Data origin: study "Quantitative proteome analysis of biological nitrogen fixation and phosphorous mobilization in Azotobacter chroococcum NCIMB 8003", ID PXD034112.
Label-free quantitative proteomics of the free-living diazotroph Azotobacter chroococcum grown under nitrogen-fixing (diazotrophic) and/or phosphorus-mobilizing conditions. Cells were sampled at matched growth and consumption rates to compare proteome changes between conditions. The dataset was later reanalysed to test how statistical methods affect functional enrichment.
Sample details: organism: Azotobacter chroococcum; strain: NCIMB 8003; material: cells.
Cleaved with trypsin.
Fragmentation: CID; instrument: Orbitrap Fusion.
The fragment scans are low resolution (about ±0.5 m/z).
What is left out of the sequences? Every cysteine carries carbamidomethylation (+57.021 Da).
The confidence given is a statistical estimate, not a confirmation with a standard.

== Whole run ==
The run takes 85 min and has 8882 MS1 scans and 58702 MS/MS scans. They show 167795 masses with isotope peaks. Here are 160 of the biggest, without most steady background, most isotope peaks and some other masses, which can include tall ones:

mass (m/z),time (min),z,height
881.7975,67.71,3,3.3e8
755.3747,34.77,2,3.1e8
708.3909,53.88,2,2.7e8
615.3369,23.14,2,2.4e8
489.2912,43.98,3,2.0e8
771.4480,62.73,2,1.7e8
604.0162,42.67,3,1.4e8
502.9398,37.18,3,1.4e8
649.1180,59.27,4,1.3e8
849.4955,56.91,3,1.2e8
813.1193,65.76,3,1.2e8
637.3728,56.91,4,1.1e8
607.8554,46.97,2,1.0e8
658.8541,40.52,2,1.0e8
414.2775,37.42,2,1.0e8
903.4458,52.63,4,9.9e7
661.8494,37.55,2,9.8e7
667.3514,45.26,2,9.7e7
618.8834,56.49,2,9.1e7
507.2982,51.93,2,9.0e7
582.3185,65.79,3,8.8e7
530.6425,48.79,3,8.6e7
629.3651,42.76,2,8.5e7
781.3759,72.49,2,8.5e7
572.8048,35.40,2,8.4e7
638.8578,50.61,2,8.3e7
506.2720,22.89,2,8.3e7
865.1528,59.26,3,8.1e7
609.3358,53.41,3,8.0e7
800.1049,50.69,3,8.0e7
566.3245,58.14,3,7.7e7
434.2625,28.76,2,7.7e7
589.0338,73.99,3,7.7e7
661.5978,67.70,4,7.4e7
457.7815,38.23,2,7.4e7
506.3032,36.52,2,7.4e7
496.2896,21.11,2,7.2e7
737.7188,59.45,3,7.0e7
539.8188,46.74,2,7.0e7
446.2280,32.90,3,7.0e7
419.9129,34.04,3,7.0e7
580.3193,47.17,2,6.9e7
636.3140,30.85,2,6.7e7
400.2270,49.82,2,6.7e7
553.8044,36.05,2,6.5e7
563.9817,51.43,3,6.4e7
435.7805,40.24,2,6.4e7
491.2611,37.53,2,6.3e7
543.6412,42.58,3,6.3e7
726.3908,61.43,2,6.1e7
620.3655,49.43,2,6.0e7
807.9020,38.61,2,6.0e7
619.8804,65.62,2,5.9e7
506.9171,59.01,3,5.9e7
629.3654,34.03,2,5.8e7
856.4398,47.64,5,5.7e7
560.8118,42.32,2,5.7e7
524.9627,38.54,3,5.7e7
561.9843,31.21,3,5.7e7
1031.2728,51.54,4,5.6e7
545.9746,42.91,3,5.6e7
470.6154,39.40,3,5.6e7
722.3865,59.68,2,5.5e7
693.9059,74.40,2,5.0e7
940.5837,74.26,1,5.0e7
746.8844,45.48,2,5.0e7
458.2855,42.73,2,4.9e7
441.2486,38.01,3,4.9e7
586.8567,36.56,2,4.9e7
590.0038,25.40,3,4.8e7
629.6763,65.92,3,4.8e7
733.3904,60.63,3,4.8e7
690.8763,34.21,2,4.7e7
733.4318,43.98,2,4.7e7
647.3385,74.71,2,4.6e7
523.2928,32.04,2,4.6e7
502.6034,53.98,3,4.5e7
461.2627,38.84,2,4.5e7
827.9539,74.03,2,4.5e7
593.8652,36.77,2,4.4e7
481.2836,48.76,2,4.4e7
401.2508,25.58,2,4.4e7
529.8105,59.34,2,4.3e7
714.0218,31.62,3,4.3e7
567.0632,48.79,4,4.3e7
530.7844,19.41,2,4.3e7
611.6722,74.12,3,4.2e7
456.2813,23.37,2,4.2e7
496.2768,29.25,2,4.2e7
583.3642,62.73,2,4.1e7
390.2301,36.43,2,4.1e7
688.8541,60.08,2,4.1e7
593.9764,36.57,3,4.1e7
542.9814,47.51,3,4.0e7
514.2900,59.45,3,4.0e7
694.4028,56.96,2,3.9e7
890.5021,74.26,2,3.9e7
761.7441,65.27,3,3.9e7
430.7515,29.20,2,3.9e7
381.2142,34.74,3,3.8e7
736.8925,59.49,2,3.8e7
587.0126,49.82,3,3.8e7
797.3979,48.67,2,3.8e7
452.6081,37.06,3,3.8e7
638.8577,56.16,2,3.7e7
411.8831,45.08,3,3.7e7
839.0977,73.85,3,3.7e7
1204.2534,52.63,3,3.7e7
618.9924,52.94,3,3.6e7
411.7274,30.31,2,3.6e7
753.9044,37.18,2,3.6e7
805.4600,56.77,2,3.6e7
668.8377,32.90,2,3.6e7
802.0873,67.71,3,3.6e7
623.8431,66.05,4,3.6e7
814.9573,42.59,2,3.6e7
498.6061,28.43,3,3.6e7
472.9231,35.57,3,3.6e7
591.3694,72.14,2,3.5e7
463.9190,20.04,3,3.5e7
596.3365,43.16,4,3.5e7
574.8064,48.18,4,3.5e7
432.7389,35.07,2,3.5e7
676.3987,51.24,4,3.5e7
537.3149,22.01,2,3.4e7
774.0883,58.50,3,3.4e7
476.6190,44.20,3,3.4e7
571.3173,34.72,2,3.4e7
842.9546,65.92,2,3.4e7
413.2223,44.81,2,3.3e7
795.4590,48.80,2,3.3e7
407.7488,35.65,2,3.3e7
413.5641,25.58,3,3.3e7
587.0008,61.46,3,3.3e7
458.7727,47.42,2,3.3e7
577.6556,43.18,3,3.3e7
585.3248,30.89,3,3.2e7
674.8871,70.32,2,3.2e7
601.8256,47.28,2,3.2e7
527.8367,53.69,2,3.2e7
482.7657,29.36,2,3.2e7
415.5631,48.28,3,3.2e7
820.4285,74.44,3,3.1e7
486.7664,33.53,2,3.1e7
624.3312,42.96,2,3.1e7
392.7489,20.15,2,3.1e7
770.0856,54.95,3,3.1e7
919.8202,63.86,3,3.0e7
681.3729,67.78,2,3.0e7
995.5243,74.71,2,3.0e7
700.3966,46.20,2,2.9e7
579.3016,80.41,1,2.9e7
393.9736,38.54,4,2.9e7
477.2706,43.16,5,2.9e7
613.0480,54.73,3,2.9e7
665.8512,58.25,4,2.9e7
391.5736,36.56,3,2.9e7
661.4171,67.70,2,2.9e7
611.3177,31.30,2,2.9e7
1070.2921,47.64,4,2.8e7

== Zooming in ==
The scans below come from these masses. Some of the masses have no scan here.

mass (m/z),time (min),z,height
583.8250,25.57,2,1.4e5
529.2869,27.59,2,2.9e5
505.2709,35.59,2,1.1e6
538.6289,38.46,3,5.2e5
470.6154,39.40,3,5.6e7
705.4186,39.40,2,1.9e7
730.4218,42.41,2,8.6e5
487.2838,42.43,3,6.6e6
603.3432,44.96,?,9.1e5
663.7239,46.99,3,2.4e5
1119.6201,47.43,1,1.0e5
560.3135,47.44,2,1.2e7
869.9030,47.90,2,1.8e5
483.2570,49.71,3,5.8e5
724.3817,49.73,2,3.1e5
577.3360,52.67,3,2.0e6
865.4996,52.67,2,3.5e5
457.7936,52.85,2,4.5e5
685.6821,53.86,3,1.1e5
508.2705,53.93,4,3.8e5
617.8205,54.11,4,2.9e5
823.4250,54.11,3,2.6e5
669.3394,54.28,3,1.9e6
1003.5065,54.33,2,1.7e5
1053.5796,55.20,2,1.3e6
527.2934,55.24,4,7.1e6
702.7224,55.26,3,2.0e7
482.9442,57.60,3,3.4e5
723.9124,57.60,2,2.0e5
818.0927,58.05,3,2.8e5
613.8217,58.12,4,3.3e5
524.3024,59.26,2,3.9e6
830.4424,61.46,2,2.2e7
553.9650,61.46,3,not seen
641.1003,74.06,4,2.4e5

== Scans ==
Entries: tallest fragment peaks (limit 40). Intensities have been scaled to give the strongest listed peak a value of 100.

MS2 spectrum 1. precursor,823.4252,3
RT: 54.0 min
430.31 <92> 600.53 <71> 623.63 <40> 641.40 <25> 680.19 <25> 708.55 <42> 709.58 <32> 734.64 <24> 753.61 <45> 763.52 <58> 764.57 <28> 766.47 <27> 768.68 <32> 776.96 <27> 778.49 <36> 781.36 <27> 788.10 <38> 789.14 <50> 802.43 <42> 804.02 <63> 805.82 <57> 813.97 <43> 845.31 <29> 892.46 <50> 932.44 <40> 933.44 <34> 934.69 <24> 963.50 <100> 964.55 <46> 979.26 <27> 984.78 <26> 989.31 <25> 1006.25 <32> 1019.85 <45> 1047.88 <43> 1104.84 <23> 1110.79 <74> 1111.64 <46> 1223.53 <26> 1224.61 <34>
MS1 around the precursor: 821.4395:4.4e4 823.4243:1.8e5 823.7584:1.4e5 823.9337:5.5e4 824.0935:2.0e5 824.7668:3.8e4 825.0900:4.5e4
Annotation:
ion	m/z
y4	430.31
y6	600.53
y7	763.52
y8	892.46
y10	1110.79
y11	1223.53
y17(2+)	979.26
y18(2+)	1047.88
b5	641.40
b7	932.44
b8	989.31
b10(2+)	623.63
b11(2+)	680.19
b12(2+)	753.61
b13(2+)	789.14
b17(2+)	1019.85
y9 or b16(2+)	963.50
y7 13C	764.57
y10 13C	1111.64
Proposed peptide: M[Oxidation]NLHEYQGKQLFAEYGLPVSK
Certainty: 0.99

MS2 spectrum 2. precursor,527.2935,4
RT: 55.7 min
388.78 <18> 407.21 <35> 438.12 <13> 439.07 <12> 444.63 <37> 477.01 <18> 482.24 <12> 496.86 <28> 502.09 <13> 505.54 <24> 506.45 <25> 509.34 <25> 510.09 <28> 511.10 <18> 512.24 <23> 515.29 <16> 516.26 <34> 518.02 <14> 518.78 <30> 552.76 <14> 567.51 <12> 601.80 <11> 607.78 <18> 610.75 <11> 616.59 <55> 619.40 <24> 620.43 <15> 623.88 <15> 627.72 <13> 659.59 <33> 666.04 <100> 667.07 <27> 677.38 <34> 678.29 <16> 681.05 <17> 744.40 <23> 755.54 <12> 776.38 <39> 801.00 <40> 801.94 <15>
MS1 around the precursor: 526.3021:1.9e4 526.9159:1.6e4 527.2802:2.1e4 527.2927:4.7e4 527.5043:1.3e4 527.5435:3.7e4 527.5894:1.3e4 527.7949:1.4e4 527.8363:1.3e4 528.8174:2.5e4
Annotation:
ion	m/z
y3	407.21
y4	506.45
y5	619.40
y10(2+)	616.59
y11(2+)	666.04
y11(3+)	444.63
b5	677.38
b6	776.38
b6(2+)	388.78
b10(2+)	623.88
b12(2+)	744.40
b13(2+)	801.00
b5 13C	678.29
Proposed peptide: RFEEDVVQKDIQLVPYK
Certainty: 0.99

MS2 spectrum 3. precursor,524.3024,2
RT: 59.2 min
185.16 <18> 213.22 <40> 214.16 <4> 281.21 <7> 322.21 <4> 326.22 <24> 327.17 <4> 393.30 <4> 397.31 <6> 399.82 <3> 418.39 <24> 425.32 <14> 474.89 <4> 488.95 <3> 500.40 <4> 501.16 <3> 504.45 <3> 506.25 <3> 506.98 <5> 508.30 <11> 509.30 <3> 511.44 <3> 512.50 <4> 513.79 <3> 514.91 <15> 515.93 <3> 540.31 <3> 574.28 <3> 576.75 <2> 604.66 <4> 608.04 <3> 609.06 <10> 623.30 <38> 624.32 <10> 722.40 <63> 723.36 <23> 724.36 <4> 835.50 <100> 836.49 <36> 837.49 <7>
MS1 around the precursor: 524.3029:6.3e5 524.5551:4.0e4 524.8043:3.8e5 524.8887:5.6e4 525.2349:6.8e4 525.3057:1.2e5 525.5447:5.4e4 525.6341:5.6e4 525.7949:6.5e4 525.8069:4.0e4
Annotation:
ion	m/z
y2	322.21
y3	393.30
y4	508.30
y5	623.30
y6	722.40
y7	835.50
y7(2+)	418.39
y8(2+)	474.89
b2	213.22
b3	326.22
b4	425.32
b5	540.31
a2	185.16
y4 13C	509.30
y5 13C	624.32
y6 13C	723.36
y7 13C	836.49
Proposed peptide: VLIVDDAFR
Certainty: 0.99

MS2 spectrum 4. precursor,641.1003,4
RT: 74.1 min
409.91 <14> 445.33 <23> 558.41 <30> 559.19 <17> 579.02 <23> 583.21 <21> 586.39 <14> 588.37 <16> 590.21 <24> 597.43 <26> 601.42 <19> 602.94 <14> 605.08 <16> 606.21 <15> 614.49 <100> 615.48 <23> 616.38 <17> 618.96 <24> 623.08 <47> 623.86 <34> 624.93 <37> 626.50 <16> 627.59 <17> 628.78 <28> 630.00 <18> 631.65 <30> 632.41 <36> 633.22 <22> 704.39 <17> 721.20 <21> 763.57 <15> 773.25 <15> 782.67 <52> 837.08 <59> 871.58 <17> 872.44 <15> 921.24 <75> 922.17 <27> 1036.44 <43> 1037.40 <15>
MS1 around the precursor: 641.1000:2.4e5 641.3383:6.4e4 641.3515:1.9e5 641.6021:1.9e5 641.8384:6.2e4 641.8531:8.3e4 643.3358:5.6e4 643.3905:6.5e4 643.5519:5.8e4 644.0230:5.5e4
Annotation:
ion	m/z
y13(2+)	837.08
y15(2+)	921.24
y15(3+)	614.49
b8	721.20
b13-H2O(2+)	623.08
Proposed peptide: LTGSGASFPAPIYLTWFKDFSKK
Certainty: 0.90

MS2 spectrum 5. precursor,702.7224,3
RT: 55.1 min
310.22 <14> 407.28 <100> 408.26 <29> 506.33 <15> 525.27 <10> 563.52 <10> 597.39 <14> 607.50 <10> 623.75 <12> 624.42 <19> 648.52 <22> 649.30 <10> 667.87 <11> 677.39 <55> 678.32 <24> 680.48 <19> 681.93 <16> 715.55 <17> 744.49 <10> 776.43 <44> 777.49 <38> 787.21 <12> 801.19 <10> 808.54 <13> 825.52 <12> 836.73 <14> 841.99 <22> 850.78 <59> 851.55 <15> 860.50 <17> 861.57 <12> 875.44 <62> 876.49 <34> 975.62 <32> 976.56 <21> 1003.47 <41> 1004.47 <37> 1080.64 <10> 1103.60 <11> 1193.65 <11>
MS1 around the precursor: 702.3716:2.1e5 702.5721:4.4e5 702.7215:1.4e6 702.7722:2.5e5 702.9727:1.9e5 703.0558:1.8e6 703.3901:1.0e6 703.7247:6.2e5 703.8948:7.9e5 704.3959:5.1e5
The same neutral mass as scan 2, at another charge. Recurring here: that scan's b5, b6, b10(2+), b12(2+), b13(2+), y3 and y4.
Annotation:
ion	m/z
y2	310.22
y3	407.28
y4	506.33
y7	860.50
y9	1103.60
y12(2+)	715.55
b5	677.39
b6	776.43
b7	875.44
b8	1003.47
b10(2+)	623.75
b11(2+)	680.48
b12(2+)	744.49
b13(2+)	801.19
b14(2+)	850.78
y10-H2O(2+)	607.50
y8 or y16(2+)	975.62
y3 13C	408.26
b5 13C	678.32
b7 13C	876.49
Proposed peptide: RFEEDVVQKDIQLVPYK
Certainty: 0.99

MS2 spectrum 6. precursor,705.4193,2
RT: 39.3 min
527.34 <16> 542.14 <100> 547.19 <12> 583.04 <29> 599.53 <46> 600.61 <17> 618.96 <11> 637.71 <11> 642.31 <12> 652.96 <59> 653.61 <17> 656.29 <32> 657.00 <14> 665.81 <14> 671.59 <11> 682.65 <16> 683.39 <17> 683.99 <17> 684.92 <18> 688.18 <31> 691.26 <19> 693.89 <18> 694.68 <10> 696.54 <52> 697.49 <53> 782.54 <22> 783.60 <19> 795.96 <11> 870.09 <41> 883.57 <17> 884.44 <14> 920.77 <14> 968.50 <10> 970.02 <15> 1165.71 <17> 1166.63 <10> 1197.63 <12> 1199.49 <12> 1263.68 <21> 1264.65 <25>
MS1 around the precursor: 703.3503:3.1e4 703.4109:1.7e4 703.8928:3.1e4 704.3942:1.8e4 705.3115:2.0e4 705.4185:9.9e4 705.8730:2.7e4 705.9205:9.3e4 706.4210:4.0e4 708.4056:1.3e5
Annotation:
ion	m/z
y5	527.34
y6	683.39
y7	782.54
y9	968.50
y10(2+)	542.14
y11	1197.63
y11(2+)	599.53
y12(2+)	656.29
b8	883.57
b12	1263.68
precursor-H2O(2+)	696.54
Proposed peptide: VLDNGEVRPLAVK
Certainty: 0.99

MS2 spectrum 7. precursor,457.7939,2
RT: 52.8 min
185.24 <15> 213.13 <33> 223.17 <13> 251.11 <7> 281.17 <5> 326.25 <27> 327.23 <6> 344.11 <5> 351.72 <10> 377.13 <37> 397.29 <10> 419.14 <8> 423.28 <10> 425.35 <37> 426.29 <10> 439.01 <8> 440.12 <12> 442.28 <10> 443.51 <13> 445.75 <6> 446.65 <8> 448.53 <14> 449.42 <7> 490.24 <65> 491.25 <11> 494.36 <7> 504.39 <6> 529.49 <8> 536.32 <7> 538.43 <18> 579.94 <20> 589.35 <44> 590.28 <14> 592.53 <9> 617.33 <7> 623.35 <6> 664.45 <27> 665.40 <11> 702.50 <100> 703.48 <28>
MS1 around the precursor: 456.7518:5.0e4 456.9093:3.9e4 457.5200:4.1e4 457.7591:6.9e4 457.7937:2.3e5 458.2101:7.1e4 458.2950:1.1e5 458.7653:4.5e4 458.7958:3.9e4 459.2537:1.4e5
Annotation:
ion	m/z
y3	377.13
y4	490.24
y5	589.35
y6	702.50
y6(2+)	351.72
b2	213.13
b3	326.25
b4	425.35
b5	538.43
a2	185.24
a4	397.29
b4 13C	426.29
y4 13C	491.25
y5 13C	590.28
y6 13C	703.48
Proposed peptide: VLLVLSDR
Certainty: 0.50
Competing matches: VILVLSDR (0.50)

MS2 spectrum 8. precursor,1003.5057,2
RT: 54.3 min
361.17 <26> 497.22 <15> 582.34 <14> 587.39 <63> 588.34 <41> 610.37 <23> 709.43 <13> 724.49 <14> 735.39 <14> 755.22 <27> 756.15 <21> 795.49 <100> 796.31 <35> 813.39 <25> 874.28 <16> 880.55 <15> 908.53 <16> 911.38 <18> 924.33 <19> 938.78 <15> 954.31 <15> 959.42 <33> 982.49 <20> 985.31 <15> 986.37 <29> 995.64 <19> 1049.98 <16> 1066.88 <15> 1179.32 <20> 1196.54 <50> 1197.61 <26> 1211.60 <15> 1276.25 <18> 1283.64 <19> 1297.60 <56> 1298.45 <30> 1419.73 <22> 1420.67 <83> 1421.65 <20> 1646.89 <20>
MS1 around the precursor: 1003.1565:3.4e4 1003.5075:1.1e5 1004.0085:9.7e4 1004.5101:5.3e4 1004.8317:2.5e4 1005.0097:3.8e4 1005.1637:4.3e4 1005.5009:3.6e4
Annotation:
ion	m/z
y2	361.17
y4	587.39
y5	724.49
y6	795.49
y10	1196.54
y11	1297.60
y14(2+)	813.39
b4	497.22
b5	610.37
b6	709.43
b9	995.64
b11	1211.60
b13	1419.73
a5	582.34
y6 13C	796.31
y10 13C	1197.61
y11 13C	1298.45
Proposed peptide: AYFDLVTGKTDAHPEWR
Certainty: 0.99

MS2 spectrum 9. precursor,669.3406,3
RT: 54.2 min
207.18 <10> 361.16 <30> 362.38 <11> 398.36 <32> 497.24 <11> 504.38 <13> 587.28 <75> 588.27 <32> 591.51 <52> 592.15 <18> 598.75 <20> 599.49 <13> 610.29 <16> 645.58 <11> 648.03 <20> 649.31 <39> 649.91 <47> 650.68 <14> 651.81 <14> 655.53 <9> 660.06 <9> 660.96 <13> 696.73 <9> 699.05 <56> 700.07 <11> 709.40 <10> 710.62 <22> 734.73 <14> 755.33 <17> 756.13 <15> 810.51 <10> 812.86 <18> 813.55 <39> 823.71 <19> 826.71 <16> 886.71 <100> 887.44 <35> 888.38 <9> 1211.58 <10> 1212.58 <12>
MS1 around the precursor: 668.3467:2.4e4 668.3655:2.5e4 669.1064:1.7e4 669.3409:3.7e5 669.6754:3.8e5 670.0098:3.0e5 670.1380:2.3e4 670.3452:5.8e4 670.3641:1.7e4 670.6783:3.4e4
The same neutral mass as scan 8, in a different charge state and at about the same time. Recurring here: that scan's b4, b5, b6, b11, y2 and y4.
Annotation:
ion	m/z
y2	361.16
y4	587.28
y6(2+)	398.36
y10(2+)	598.75
y11(2+)	649.31
y12(2+)	699.05
y13(2+)	755.33
y14(2+)	812.86
y15(2+)	886.71
y15(3+)	591.51
b4	497.24
b5	610.29
b6	709.40
b7	810.51
b11	1211.58
b13(2+)	710.62
b15(2+)	823.71
b5-H2O	592.15
a2	207.18
y4 13C	588.27
Proposed peptide: AYFDLVTGKTDAHPEWR
Certainty: 0.99

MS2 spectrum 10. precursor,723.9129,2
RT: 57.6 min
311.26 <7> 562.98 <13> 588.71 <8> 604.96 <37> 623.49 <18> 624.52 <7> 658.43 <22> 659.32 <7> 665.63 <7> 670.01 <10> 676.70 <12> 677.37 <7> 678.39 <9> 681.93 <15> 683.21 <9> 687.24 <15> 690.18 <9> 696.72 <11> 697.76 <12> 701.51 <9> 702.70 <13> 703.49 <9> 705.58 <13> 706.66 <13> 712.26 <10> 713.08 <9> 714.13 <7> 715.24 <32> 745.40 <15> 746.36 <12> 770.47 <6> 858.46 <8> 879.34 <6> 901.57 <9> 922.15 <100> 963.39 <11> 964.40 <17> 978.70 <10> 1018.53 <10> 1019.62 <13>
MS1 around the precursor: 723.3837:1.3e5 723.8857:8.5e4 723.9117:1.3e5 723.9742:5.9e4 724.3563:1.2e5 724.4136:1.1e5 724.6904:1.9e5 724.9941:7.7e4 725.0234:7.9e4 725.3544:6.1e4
Annotation:
ion	m/z
y6	677.37
y9	1019.62
b7	770.47
b8	901.57
precursor-H2O(2+)	715.24
Proposed peptide: KGELTQLMQTLGK
Certainty: 0.90

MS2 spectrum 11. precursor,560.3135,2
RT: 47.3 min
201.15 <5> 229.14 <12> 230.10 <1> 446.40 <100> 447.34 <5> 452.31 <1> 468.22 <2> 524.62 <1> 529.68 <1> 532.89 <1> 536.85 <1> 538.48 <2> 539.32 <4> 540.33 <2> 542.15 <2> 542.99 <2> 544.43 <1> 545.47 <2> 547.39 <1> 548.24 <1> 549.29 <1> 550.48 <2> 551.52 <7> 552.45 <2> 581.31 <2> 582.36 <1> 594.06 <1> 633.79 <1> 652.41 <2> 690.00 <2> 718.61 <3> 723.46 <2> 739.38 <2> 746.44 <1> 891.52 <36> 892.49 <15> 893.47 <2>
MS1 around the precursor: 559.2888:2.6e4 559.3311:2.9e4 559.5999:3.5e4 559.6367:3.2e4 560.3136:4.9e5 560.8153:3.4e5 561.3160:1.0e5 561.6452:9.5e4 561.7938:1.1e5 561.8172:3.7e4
Annotation:
ion	m/z
y4	452.31
y5	539.32
y6	652.41
y7	723.46
y9	891.52
y9(2+)	446.40
b2	229.14
b6	581.31
a2	201.15
precursor-H2O(2+)	551.52
y5 13C	540.33
b6 13C	582.36
y9 13C	892.49
Proposed peptide: VEPAALSASFK
Certainty: 0.99

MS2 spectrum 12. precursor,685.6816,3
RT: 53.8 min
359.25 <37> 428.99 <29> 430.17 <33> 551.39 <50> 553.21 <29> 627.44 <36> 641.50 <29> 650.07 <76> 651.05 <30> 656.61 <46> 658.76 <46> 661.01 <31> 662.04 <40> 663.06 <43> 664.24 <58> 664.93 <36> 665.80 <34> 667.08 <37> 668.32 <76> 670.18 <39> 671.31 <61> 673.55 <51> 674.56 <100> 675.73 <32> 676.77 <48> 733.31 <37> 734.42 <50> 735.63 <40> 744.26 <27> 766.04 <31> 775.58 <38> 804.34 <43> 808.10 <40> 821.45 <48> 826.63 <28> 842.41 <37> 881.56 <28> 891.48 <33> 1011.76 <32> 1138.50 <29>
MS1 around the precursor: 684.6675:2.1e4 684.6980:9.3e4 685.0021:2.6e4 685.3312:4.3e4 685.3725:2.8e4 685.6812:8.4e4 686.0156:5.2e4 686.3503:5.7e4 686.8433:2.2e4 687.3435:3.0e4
Annotation:
ion	m/z
y6	734.42
y7	821.45
y10	1138.50
y12(2+)	662.04
b7	733.31
b16(2+)	808.10
b17(2+) or y17-H2O(2+)	881.56
Proposed peptide: M[Oxidation]KESGALLAGEMSGHVFFK
Certainty: 0.90

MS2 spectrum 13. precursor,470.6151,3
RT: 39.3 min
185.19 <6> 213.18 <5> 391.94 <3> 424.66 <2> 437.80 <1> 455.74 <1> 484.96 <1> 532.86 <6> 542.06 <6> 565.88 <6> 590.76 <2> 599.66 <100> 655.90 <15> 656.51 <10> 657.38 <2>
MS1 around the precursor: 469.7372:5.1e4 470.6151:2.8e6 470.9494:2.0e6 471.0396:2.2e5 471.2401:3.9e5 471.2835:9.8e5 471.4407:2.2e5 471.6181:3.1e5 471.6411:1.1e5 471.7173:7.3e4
The same neutral mass as scan 6, at another charge and at about the same time. The peaks in common include scan 6's y10(2+), y11(2+) and y12(2+).
Annotation:
ion	m/z
y7(2+)	391.94
y10(2+)	542.06
y11(2+)	599.66
y12(2+)	655.90
b2	213.18
y10-H2O(2+)	532.86
a2	185.19
Proposed peptide: VLDNGEVRPLAVK
Certainty: 0.90

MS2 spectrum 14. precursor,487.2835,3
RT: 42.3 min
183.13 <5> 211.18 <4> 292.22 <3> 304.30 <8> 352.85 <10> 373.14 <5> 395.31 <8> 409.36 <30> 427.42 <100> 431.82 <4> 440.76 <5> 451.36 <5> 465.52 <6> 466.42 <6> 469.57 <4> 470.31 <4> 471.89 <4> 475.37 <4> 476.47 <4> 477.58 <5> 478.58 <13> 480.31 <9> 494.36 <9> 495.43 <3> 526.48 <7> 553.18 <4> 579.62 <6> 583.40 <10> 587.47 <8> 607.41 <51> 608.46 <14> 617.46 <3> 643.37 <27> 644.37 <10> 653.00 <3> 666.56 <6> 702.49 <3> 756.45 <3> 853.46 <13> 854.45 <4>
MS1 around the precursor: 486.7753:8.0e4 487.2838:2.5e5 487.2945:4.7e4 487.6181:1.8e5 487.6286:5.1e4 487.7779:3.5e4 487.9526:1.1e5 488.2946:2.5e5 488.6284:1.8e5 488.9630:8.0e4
Annotation:
ion	m/z
y4	480.31
y5	643.37
y6	756.45
y7	853.46
y7(2+)	427.42
b4	494.36
b5	607.41
b5(2+)	304.30
b6(2+)	352.85
b9(2+)	526.48
y3 or b7(2+)	409.36
b4 13C	495.43
b5 13C	608.46
y5 13C	644.37
y7 13C	854.45
Proposed peptide: IRSHLPIYAFSR
Certainty: 0.99

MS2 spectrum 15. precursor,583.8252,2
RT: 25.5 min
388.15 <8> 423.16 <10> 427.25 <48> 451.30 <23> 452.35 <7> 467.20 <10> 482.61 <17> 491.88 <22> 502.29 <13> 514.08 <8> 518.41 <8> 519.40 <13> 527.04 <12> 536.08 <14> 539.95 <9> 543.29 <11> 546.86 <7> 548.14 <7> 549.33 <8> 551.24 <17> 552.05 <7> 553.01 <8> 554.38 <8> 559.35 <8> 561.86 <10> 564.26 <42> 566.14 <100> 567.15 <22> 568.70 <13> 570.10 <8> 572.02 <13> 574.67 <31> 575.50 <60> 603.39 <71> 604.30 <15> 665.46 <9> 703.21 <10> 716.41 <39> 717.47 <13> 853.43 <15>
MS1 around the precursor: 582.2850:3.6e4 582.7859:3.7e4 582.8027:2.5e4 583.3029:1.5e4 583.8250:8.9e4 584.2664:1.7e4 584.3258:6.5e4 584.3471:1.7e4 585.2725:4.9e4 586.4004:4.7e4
Annotation:
ion	m/z
y4	388.15
y5	502.29
y6	603.39
y7	716.41
y8	853.43
y8(2+)	427.25
y9(2+)	491.88
b4	451.30
b5	564.26
b6	665.46
a4	423.16
precursor-H2O(2+)	574.67
b4 13C	452.35
y6 13C	604.30
y7 13C	717.47
Proposed peptide: AIEHLTNAAAR
Certainty: 0.99

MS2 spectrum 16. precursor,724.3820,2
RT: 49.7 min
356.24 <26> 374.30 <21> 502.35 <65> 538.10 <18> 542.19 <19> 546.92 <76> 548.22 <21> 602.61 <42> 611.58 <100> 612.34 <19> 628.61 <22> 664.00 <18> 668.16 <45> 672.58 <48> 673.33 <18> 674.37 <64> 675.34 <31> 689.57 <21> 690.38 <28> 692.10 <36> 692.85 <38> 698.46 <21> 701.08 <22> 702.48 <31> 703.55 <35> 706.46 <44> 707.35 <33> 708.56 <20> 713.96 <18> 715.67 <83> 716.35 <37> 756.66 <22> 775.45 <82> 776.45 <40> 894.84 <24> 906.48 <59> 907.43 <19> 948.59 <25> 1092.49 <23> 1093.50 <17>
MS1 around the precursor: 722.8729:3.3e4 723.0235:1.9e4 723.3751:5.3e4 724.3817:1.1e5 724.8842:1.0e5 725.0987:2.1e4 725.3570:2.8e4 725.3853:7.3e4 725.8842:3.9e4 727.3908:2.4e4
Annotation:
ion	m/z
y3	374.30
y4	502.35
y6	674.37
y7	775.45
y8	906.48
y9	1092.49
y9(2+)	546.92
y10(2+)	611.58
y11(2+)	668.16
b3	356.24
b4	542.19
b5	673.33
precursor-H2O(2+)	715.67
precursor-NH3(2+)	716.35
y6 13C	675.34
y7 13C	776.45
y8 13C	907.43
y9 13C	1093.50
Proposed peptide: LLEWMTGDKAQR
Certainty: 0.99

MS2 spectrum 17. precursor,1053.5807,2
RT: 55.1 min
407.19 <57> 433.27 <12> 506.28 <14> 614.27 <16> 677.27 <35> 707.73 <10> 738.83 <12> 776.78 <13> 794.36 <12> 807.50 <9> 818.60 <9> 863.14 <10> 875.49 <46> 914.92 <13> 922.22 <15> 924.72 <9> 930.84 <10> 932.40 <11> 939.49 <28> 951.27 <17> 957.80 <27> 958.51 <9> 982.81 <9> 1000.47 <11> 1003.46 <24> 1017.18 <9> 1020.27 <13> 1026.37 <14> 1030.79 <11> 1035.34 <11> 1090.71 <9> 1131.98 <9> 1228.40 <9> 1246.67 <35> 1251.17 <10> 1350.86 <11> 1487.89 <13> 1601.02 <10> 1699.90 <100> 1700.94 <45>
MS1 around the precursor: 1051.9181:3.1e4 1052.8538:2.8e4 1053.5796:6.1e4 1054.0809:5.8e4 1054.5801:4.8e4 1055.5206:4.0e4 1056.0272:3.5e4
Same neutral mass as scan 5, in a different charge state and at about the same time. The peaks in common include that scan's b5, b7, b8, y3 and y4.
Annotation:
ion	m/z
y3	407.19
y4	506.28
b3	433.27
b5	677.27
b7	875.49
b8	1003.46
b10	1246.67
b12	1487.89
b14	1699.90
y8-NH3	958.51
b14 13C	1700.94
Proposed peptide: RFEEDVVQKDIQLVPYK
Certainty: 0.99

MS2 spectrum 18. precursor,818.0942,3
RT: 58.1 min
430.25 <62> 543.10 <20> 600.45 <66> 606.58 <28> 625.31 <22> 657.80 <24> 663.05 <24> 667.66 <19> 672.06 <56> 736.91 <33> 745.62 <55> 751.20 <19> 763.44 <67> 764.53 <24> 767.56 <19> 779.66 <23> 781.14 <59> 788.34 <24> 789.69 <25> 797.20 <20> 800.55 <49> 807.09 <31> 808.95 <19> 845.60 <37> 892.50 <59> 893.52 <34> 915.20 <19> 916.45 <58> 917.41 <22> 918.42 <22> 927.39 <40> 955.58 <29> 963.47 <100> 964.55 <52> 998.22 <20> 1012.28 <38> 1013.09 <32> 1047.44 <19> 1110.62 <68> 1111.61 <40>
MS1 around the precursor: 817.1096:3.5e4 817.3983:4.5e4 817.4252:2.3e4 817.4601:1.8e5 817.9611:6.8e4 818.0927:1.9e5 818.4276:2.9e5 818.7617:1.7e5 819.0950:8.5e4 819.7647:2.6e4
Against scan 1, this peptide measures about 15.99 Da lighter. Shared peaks include that scan's y4, y6, y7, y8, y10 and y18(2+). Shifted by that mass, divided by the ion's charge: scan 1's b5 to 625.31, b7 to 916.45, b11(2+) to 672.06, b12(2+) to 745.62, b13(2+) to 781.14.
Annotation:
ion	m/z
y4	430.25
y6	600.45
y7	763.44
y8	892.50
y9	963.47
y10	1110.62
y18(2+)	1047.44
b5	625.31
b6	788.34
b7	916.45
b11(2+)	672.06
b12(2+)	745.62
b13(2+)	781.14
b14(2+)	845.60
b15(2+)	927.39
b16(2+)	955.58
b17(2+)	1012.28
b11-H2O(2+)	663.05
y7 13C	764.53
y8 13C	893.52
b7 13C	917.41
y9 13C	964.55
y10 13C	1111.61
Proposed peptide: MNLHEYQGKQLFAEYGLPVSK
Certainty: 0.99

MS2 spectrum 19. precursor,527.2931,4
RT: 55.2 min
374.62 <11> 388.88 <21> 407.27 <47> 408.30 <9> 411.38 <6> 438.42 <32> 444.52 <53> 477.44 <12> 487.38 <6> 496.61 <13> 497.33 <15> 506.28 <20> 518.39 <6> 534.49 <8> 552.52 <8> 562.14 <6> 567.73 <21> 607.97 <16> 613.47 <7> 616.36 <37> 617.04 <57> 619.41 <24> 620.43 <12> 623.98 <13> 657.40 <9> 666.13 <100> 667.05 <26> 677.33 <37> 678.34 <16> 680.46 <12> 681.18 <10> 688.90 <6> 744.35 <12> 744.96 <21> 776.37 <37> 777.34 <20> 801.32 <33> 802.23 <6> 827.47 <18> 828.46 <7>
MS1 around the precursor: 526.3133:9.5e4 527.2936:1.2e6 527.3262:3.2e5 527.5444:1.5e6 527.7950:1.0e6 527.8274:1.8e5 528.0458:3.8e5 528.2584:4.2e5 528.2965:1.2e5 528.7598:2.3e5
The same precursor as scan 2. Recurring here: scan 2's b12(2+), b13(2+), y3, y4, y5, y10(2+), y11(2+) and y11(3+).
Annotation:
ion	m/z
y3	407.27
y4	506.28
y5	619.41
y9(2+)	552.52
y10(2+)	616.36
y10(3+)	411.38
y11(2+)	666.13
y11(3+)	444.52
b4	562.14
b5	677.33
b6	776.37
b6(2+)	388.88
b7(2+)	438.42
b10(2+)	623.98
b11(2+)	680.46
b12(2+)	744.35
b13(2+)	801.32
y3 13C	408.30
y5 13C	620.43
b5 13C	678.34
b6 13C	777.34
Proposed peptide: RFEEDVVQKDIQLVPYK
Certainty: 0.99

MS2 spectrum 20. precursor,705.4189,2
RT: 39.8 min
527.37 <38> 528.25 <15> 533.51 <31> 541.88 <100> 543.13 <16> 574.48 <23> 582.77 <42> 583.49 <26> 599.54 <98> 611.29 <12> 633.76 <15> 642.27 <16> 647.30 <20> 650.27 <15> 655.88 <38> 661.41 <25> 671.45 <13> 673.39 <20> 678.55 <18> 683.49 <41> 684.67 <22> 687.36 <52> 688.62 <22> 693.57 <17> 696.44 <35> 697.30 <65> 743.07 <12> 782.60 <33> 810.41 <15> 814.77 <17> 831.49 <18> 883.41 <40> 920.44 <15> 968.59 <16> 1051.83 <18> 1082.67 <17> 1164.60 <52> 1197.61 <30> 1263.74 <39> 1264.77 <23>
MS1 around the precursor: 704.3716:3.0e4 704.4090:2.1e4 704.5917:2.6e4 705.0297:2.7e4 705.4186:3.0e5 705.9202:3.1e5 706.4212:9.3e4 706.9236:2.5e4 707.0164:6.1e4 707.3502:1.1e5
The same neutral mass as scan 13, at another charge and at about the same time. Shared peaks include scan 13's y10(2+), y11(2+) and y12(2+).
Annotation:
ion	m/z
y5	527.37
y6	683.49
y7	782.60
y9	968.59
y10	1082.67
y10(2+)	541.88
y11	1197.61
y11(2+)	599.54
y12(2+)	655.88
b8	883.41
b11	1164.60
b12	1263.74
b6-NH3	611.29
precursor-H2O(2+)	696.44
precursor-NH3(2+)	697.30
y5 13C	528.25
y6 13C	684.67
b12 13C	1264.77
Proposed peptide: VLDNGEVRPLAVK
Certainty: 0.99

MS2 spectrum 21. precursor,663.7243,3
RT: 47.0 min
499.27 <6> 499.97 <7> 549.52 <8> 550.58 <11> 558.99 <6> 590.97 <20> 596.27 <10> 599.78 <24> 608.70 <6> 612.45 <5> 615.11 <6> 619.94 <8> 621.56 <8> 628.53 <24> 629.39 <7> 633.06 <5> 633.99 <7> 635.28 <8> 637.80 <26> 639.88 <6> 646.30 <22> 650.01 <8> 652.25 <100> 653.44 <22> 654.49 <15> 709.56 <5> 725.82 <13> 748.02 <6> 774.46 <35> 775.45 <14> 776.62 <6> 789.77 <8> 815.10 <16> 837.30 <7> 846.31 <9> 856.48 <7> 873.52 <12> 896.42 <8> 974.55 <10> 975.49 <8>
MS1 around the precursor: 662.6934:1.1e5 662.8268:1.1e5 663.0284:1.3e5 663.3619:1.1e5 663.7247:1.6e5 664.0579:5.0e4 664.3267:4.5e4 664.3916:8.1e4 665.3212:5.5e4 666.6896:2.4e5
Annotation:
ion	m/z
y7	774.46
y8	873.52
y9	974.55
y14(2+)	725.82
y15(2+)	789.77
y16(2+)	846.31
y12-H2O(2+)	652.25
y7 13C	775.45
Proposed peptide: QAVIKAGLPHTVPAMTLNK
Certainty: 0.70

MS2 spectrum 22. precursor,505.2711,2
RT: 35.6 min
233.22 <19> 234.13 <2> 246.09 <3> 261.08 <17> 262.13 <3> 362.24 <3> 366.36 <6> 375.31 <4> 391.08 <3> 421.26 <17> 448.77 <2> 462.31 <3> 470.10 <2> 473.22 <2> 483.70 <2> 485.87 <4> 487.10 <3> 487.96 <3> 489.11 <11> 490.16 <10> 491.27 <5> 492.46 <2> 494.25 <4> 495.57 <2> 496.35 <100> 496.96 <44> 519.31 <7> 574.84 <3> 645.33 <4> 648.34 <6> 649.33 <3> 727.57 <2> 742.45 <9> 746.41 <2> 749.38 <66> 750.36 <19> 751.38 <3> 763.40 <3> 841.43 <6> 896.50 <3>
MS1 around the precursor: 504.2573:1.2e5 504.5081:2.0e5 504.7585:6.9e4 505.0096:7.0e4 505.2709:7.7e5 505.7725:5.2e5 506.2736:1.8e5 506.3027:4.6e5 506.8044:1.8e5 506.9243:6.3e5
Annotation:
ion	m/z
y4	462.31
y5	519.31
y6	648.34
y7	749.38
y8	896.50
y8(2+)	448.77
b2	261.08
b3	362.24
b4	491.27
b4-H2O	473.22
b7-H2O	746.41
a2	233.22
precursor-H2O(2+)	496.35
b4 13C	492.46
y6 13C	649.33
y7 13C	750.36
Proposed peptide: LFTEGSEVK
Certainty: 0.99

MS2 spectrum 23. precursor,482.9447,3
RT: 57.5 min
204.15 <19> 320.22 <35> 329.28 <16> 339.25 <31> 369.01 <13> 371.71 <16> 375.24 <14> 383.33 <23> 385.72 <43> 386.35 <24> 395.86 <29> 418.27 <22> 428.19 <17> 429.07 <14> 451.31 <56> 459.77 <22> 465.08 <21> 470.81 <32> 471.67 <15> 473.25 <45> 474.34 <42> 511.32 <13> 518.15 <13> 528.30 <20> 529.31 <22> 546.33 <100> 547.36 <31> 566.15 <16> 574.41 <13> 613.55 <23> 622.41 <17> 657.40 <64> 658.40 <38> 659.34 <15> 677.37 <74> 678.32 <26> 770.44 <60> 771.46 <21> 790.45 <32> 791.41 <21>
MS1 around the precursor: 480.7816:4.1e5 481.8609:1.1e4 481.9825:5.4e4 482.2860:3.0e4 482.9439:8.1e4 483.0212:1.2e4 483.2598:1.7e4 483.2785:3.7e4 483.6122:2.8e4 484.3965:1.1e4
Annotation:
ion	m/z
y2	204.15
y4	418.27
y5	546.33
y6	677.37
y6(2+)	339.25
y7	790.45
y7(2+)	395.86
y8(2+)	459.77
b4	428.19
b5	529.31
b6	657.40
b6(2+)	329.28
b7	770.44
b7(2+)	385.72
b8(2+)	451.31
y5-H2O	528.30
b5-H2O	511.32
b6-H2O(2+)	320.22
b11-H2O(2+)	613.55
b11(2+) or y11-H2O(2+)	622.41
y5 13C	547.36
y6 13C	678.32
b7 13C	771.46
y7 13C	791.41
Proposed peptide: KGELTQLMQTLGK
Certainty: 0.99

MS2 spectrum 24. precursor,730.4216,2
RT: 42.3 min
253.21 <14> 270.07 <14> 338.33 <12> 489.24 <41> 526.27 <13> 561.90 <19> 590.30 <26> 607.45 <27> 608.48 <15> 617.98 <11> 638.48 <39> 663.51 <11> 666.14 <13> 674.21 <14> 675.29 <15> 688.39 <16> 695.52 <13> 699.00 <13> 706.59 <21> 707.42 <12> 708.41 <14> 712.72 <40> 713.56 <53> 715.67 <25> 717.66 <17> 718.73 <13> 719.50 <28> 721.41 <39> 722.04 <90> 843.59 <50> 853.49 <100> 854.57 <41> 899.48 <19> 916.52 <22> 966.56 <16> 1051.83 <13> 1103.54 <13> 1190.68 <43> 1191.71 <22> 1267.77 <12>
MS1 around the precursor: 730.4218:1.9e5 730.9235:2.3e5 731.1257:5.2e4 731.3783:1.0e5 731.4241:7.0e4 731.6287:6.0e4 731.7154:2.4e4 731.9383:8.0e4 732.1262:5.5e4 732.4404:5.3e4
Annotation:
ion	m/z
y7	853.49
y8	966.56
y9	1103.54
y10	1190.68
y11(2+)	674.21
b2	270.07
b5	607.45
b2-NH3	253.21
b5-NH3	590.30
b11-H2O	1267.77
precursor-H2O(2+)	721.41
y7 13C	854.57
y10 13C	1191.71
Proposed peptide: IRSHLPIYAFSR
Certainty: 0.99

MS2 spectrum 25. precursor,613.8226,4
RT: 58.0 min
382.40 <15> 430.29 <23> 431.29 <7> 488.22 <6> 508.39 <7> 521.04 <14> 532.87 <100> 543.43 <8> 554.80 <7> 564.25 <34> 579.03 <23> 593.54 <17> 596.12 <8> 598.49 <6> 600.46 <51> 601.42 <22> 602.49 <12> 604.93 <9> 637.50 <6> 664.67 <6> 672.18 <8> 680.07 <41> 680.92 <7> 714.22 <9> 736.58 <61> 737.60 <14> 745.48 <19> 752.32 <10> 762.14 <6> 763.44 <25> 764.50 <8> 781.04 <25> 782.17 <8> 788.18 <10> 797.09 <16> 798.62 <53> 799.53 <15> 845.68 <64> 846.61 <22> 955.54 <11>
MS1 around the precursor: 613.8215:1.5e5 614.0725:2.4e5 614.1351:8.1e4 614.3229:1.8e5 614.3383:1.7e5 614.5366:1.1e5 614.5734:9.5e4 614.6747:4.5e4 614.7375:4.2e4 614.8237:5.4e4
The same neutral mass as scan 18, in a different charge state and at about the same time. Recurring here: that scan's b6, b11(2+), b13(2+), b14(2+), y4, y6 and y7.
Annotation:
ion	m/z
y4	430.29
y5	543.43
y6	600.46
y7	763.44
y7(2+)	382.40
b6	788.18
b11(2+)	672.18
b13(2+)	781.04
b14(2+)	845.68
b14(3+)	564.25
b16(3+)	637.50
y19(3+) or b12-H2O(2+)	736.58
b12(2+) or y7-H2O	745.48
b16(2+) or b8-H2O	955.54
y4 13C	431.29
y6 13C	601.42
y7 13C	764.50
Proposed peptide: MNLHEYQGKQLFAEYGLPVSK
Certainty: 0.90

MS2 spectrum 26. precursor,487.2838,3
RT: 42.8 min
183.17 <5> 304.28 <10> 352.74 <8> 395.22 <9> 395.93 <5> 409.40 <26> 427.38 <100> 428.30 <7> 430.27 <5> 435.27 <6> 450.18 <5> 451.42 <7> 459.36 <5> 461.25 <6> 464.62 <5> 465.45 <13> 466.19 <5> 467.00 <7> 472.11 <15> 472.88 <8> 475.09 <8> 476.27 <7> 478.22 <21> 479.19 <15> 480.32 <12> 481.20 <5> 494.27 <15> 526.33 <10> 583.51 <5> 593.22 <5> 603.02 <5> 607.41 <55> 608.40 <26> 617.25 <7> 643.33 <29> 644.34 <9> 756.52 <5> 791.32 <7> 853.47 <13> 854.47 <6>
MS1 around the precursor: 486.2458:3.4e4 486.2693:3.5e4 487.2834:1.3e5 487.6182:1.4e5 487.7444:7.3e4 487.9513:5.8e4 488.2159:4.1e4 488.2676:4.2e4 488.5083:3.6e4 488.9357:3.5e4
Same precursor as scan 14. The peaks in common include scan 14's b5(2+), b6(2+), b9(2+), y4, y5, y6, y7 and y7(2+).
Annotation:
ion	m/z
y4	480.32
y5	643.33
y6	756.52
y7	853.47
y7(2+)	427.38
b4	494.27
b5	607.41
b5(2+)	304.28
b6(2+)	352.74
b7(2+)	409.40
b9(2+)	526.33
y4 13C	481.20
b5 13C	608.40
y5 13C	644.34
y7 13C	854.47
Proposed peptide: IRSHLPIYAFSR
Certainty: 0.99

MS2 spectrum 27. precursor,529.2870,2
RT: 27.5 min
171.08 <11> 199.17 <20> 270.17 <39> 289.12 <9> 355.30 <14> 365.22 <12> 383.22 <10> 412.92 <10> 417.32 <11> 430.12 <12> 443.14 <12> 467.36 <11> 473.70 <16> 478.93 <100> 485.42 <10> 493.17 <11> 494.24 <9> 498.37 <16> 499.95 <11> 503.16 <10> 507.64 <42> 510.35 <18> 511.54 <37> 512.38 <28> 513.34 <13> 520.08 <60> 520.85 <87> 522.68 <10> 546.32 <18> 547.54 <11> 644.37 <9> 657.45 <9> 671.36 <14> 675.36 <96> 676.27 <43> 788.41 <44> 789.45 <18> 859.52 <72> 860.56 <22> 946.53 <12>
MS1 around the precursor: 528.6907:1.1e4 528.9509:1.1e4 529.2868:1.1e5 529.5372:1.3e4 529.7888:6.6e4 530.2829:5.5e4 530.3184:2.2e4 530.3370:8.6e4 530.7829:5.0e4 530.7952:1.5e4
Annotation:
ion	m/z
y3	289.12
y4	417.32
y5	546.32
y6	675.36
y7	788.41
y8	859.52
y9(2+)	478.93
b2	199.17
b3	270.17
b4	383.22
b4-H2O	365.22
a2	171.08
a4	355.30
precursor-H2O(2+)	520.08
y6 13C	676.27
y7 13C	789.45
y8 13C	860.56
Proposed peptide: TPALEEQAAK
Certainty: 0.99

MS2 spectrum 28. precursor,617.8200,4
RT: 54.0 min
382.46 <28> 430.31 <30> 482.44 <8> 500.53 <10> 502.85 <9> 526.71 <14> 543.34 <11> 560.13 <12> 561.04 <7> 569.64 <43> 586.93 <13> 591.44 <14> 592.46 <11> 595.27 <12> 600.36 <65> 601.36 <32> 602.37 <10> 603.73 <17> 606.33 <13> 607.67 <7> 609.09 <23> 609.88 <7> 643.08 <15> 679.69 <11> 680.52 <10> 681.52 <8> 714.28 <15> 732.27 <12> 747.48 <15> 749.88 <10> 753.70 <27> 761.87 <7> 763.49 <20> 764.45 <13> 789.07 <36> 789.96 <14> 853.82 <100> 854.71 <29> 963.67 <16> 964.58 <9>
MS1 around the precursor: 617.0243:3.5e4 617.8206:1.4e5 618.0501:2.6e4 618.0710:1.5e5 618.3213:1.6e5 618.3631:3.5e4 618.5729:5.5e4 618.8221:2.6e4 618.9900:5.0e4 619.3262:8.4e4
Same neutral mass as scan 1, at another charge and at about the same time. The peaks in common include that scan's b12(2+), b13(2+), y4, y6 and y7.
Annotation:
ion	m/z
y4	430.31
y5	543.34
y6	600.36
y7	763.49
y7(2+)	382.46
y9(2+)	482.44
b12(2+)	753.70
b12(3+)	502.85
b13(2+)	789.07
b14(2+)	853.82
b14(3+)	569.64
y9 or b16(2+)	963.67
y6 13C	601.36
Proposed peptide: M[Oxidation]NLHEYQGKQLFAEYGLPVSK
Certainty: 0.90

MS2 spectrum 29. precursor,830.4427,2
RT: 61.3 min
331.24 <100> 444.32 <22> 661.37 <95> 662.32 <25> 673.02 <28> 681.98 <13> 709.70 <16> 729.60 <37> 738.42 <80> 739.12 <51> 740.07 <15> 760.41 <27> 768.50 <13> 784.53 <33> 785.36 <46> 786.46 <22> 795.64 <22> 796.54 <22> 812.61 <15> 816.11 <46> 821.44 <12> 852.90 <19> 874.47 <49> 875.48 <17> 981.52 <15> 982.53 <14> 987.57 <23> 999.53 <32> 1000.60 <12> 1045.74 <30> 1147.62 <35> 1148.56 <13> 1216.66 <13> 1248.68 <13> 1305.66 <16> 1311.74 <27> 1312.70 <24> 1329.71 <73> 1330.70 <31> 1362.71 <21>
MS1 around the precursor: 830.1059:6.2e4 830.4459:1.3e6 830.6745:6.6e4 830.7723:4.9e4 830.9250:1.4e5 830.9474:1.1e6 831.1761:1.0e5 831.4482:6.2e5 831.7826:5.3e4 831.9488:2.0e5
Annotation:
ion	m/z
y3	331.24
y4	444.32
y6	661.37
y7	760.41
y8	874.47
y9	987.57
y10	1147.62
y11	1248.68
y12	1305.66
y13	1362.71
y13(2+)	681.98
y14(2+)	738.42
b8	786.46
b10	999.53
b12	1216.66
b13	1329.71
y13-H2O(2+)	673.02
b8-H2O	768.50
b10-H2O	981.52
b13-H2O	1311.74
precursor-H2O(2+)	821.44
y6 13C	662.32
y8 13C	875.48
b10 13C	1000.60
y10 13C	1148.56
b13 13C	1330.70
Proposed peptide: LALGGTCLNVGCIPSK
Certainty: 0.75
Competing matches: IALGGTCLNVGCIPSK (0.25)

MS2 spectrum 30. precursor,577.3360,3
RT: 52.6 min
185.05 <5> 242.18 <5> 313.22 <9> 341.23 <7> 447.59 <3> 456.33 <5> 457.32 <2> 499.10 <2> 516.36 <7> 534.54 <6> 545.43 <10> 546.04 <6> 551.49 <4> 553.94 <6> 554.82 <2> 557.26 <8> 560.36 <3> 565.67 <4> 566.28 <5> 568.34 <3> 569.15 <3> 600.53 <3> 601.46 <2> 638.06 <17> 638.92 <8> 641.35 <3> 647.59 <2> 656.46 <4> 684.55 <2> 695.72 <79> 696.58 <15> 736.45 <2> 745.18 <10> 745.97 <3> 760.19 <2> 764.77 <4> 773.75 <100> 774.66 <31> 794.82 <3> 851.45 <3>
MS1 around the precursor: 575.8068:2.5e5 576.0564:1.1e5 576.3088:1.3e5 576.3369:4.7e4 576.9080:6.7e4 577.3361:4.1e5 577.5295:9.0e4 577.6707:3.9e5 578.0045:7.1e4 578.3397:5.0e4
Annotation:
ion	m/z
y10(2+)	545.43
y12(2+)	638.06
y13(2+)	695.72
y14(2+)	745.18
y15(2+)	773.75
b2	185.05
b3	242.18
b4	341.23
b5	456.33
b7	641.35
a4	313.22
b5 13C	457.32
Proposed peptide: ALGVDGQPVHGVALQLR
Certainty: 0.99

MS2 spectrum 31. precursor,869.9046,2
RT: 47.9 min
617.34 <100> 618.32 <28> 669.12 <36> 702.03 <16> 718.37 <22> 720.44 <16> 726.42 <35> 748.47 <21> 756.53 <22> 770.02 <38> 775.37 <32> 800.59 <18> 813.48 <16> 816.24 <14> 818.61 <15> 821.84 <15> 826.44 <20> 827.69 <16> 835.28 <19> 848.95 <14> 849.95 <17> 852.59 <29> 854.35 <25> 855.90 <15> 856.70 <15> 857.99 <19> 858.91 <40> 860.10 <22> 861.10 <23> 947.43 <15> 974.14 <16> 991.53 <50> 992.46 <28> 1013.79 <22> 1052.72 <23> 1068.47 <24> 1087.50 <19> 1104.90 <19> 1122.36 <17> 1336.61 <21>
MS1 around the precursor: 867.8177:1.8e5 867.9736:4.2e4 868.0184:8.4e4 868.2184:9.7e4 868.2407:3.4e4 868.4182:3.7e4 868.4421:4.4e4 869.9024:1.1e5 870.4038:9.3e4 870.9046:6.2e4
Annotation:
ion	m/z
y5	617.34
y6	718.37
y7	775.37
y9	991.53
y12	1336.61
y12(2+)	669.12
y13(2+)	726.42
y14(2+)	770.02
y15(2+)	826.44
b7	748.47
a7	720.44
precursor-H2O(2+)	861.10
y5 13C	618.32
y9 13C	992.46
Proposed peptide: SISDPTFDTGTPETDR
Certainty: 0.99

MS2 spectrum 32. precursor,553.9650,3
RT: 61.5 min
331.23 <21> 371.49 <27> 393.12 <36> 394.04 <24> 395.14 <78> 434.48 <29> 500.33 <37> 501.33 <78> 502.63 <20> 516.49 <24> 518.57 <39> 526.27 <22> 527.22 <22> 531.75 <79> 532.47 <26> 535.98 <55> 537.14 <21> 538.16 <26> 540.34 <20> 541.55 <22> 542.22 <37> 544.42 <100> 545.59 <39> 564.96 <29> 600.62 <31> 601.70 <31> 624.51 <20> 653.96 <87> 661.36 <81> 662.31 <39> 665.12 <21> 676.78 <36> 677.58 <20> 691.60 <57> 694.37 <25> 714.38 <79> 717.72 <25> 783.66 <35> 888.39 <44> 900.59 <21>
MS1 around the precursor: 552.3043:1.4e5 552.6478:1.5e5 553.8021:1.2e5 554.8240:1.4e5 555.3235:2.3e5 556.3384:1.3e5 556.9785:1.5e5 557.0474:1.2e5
Annotation:
ion	m/z
y3	331.23
y6	661.36
b9	900.59
b10(2+)	500.33
y6 13C	662.31
Proposed peptide: LALGGTCLNVGCIPSK
Certainty: 0.70
Competing matches: IALGGTCLNVGCIPSK (0.20)

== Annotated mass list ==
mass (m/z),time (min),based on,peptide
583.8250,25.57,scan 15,AIEHLTNAAAR
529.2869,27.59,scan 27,TPALEEQAAK
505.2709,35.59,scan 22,LFTEGSEVK
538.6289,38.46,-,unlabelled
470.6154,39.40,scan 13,VLDNGEVRPLAVK
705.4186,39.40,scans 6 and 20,VLDNGEVRPLAVK
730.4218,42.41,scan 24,IRSHLPIYAFSR
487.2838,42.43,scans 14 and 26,IRSHLPIYAFSR
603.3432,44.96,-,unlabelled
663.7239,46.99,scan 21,QAVIKAGLPHTVPAMTLNK (uncertain)
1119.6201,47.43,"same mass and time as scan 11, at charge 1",VEPAALSASFK
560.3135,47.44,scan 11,VEPAALSASFK
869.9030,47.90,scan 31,SISDPTFDTGTPETDR
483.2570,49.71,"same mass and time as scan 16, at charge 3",LLEWMTGDKAQR
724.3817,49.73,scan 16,LLEWMTGDKAQR
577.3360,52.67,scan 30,ALGVDGQPVHGVALQLR
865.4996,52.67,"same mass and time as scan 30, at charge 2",ALGVDGQPVHGVALQLR
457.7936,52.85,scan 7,VLLVLSDR (I or L uncertain)
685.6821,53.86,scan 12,M[Oxidation]KESGALLAGEMSGHVFFK
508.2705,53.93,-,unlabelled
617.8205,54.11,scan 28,M[Oxidation]NLHEYQGKQLFAEYGLPVSK
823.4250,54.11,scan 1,M[Oxidation]NLHEYQGKQLFAEYGLPVSK
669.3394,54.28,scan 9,AYFDLVTGKTDAHPEWR
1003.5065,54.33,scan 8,AYFDLVTGKTDAHPEWR
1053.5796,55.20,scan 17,RFEEDVVQKDIQLVPYK
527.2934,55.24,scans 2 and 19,RFEEDVVQKDIQLVPYK
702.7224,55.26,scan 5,RFEEDVVQKDIQLVPYK
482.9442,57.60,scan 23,KGELTQLMQTLGK
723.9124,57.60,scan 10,KGELTQLMQTLGK
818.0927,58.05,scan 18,MNLHEYQGKQLFAEYGLPVSK
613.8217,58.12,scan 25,MNLHEYQGKQLFAEYGLPVSK
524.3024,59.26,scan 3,VLIVDDAFR
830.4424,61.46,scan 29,LALGGTCLNVGCIPSK (I or L uncertain)
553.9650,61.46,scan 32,LALGGTCLNVGCIPSK (I or L uncertain)
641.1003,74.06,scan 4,LTGSGASFPAPIYLTWFKDFSKK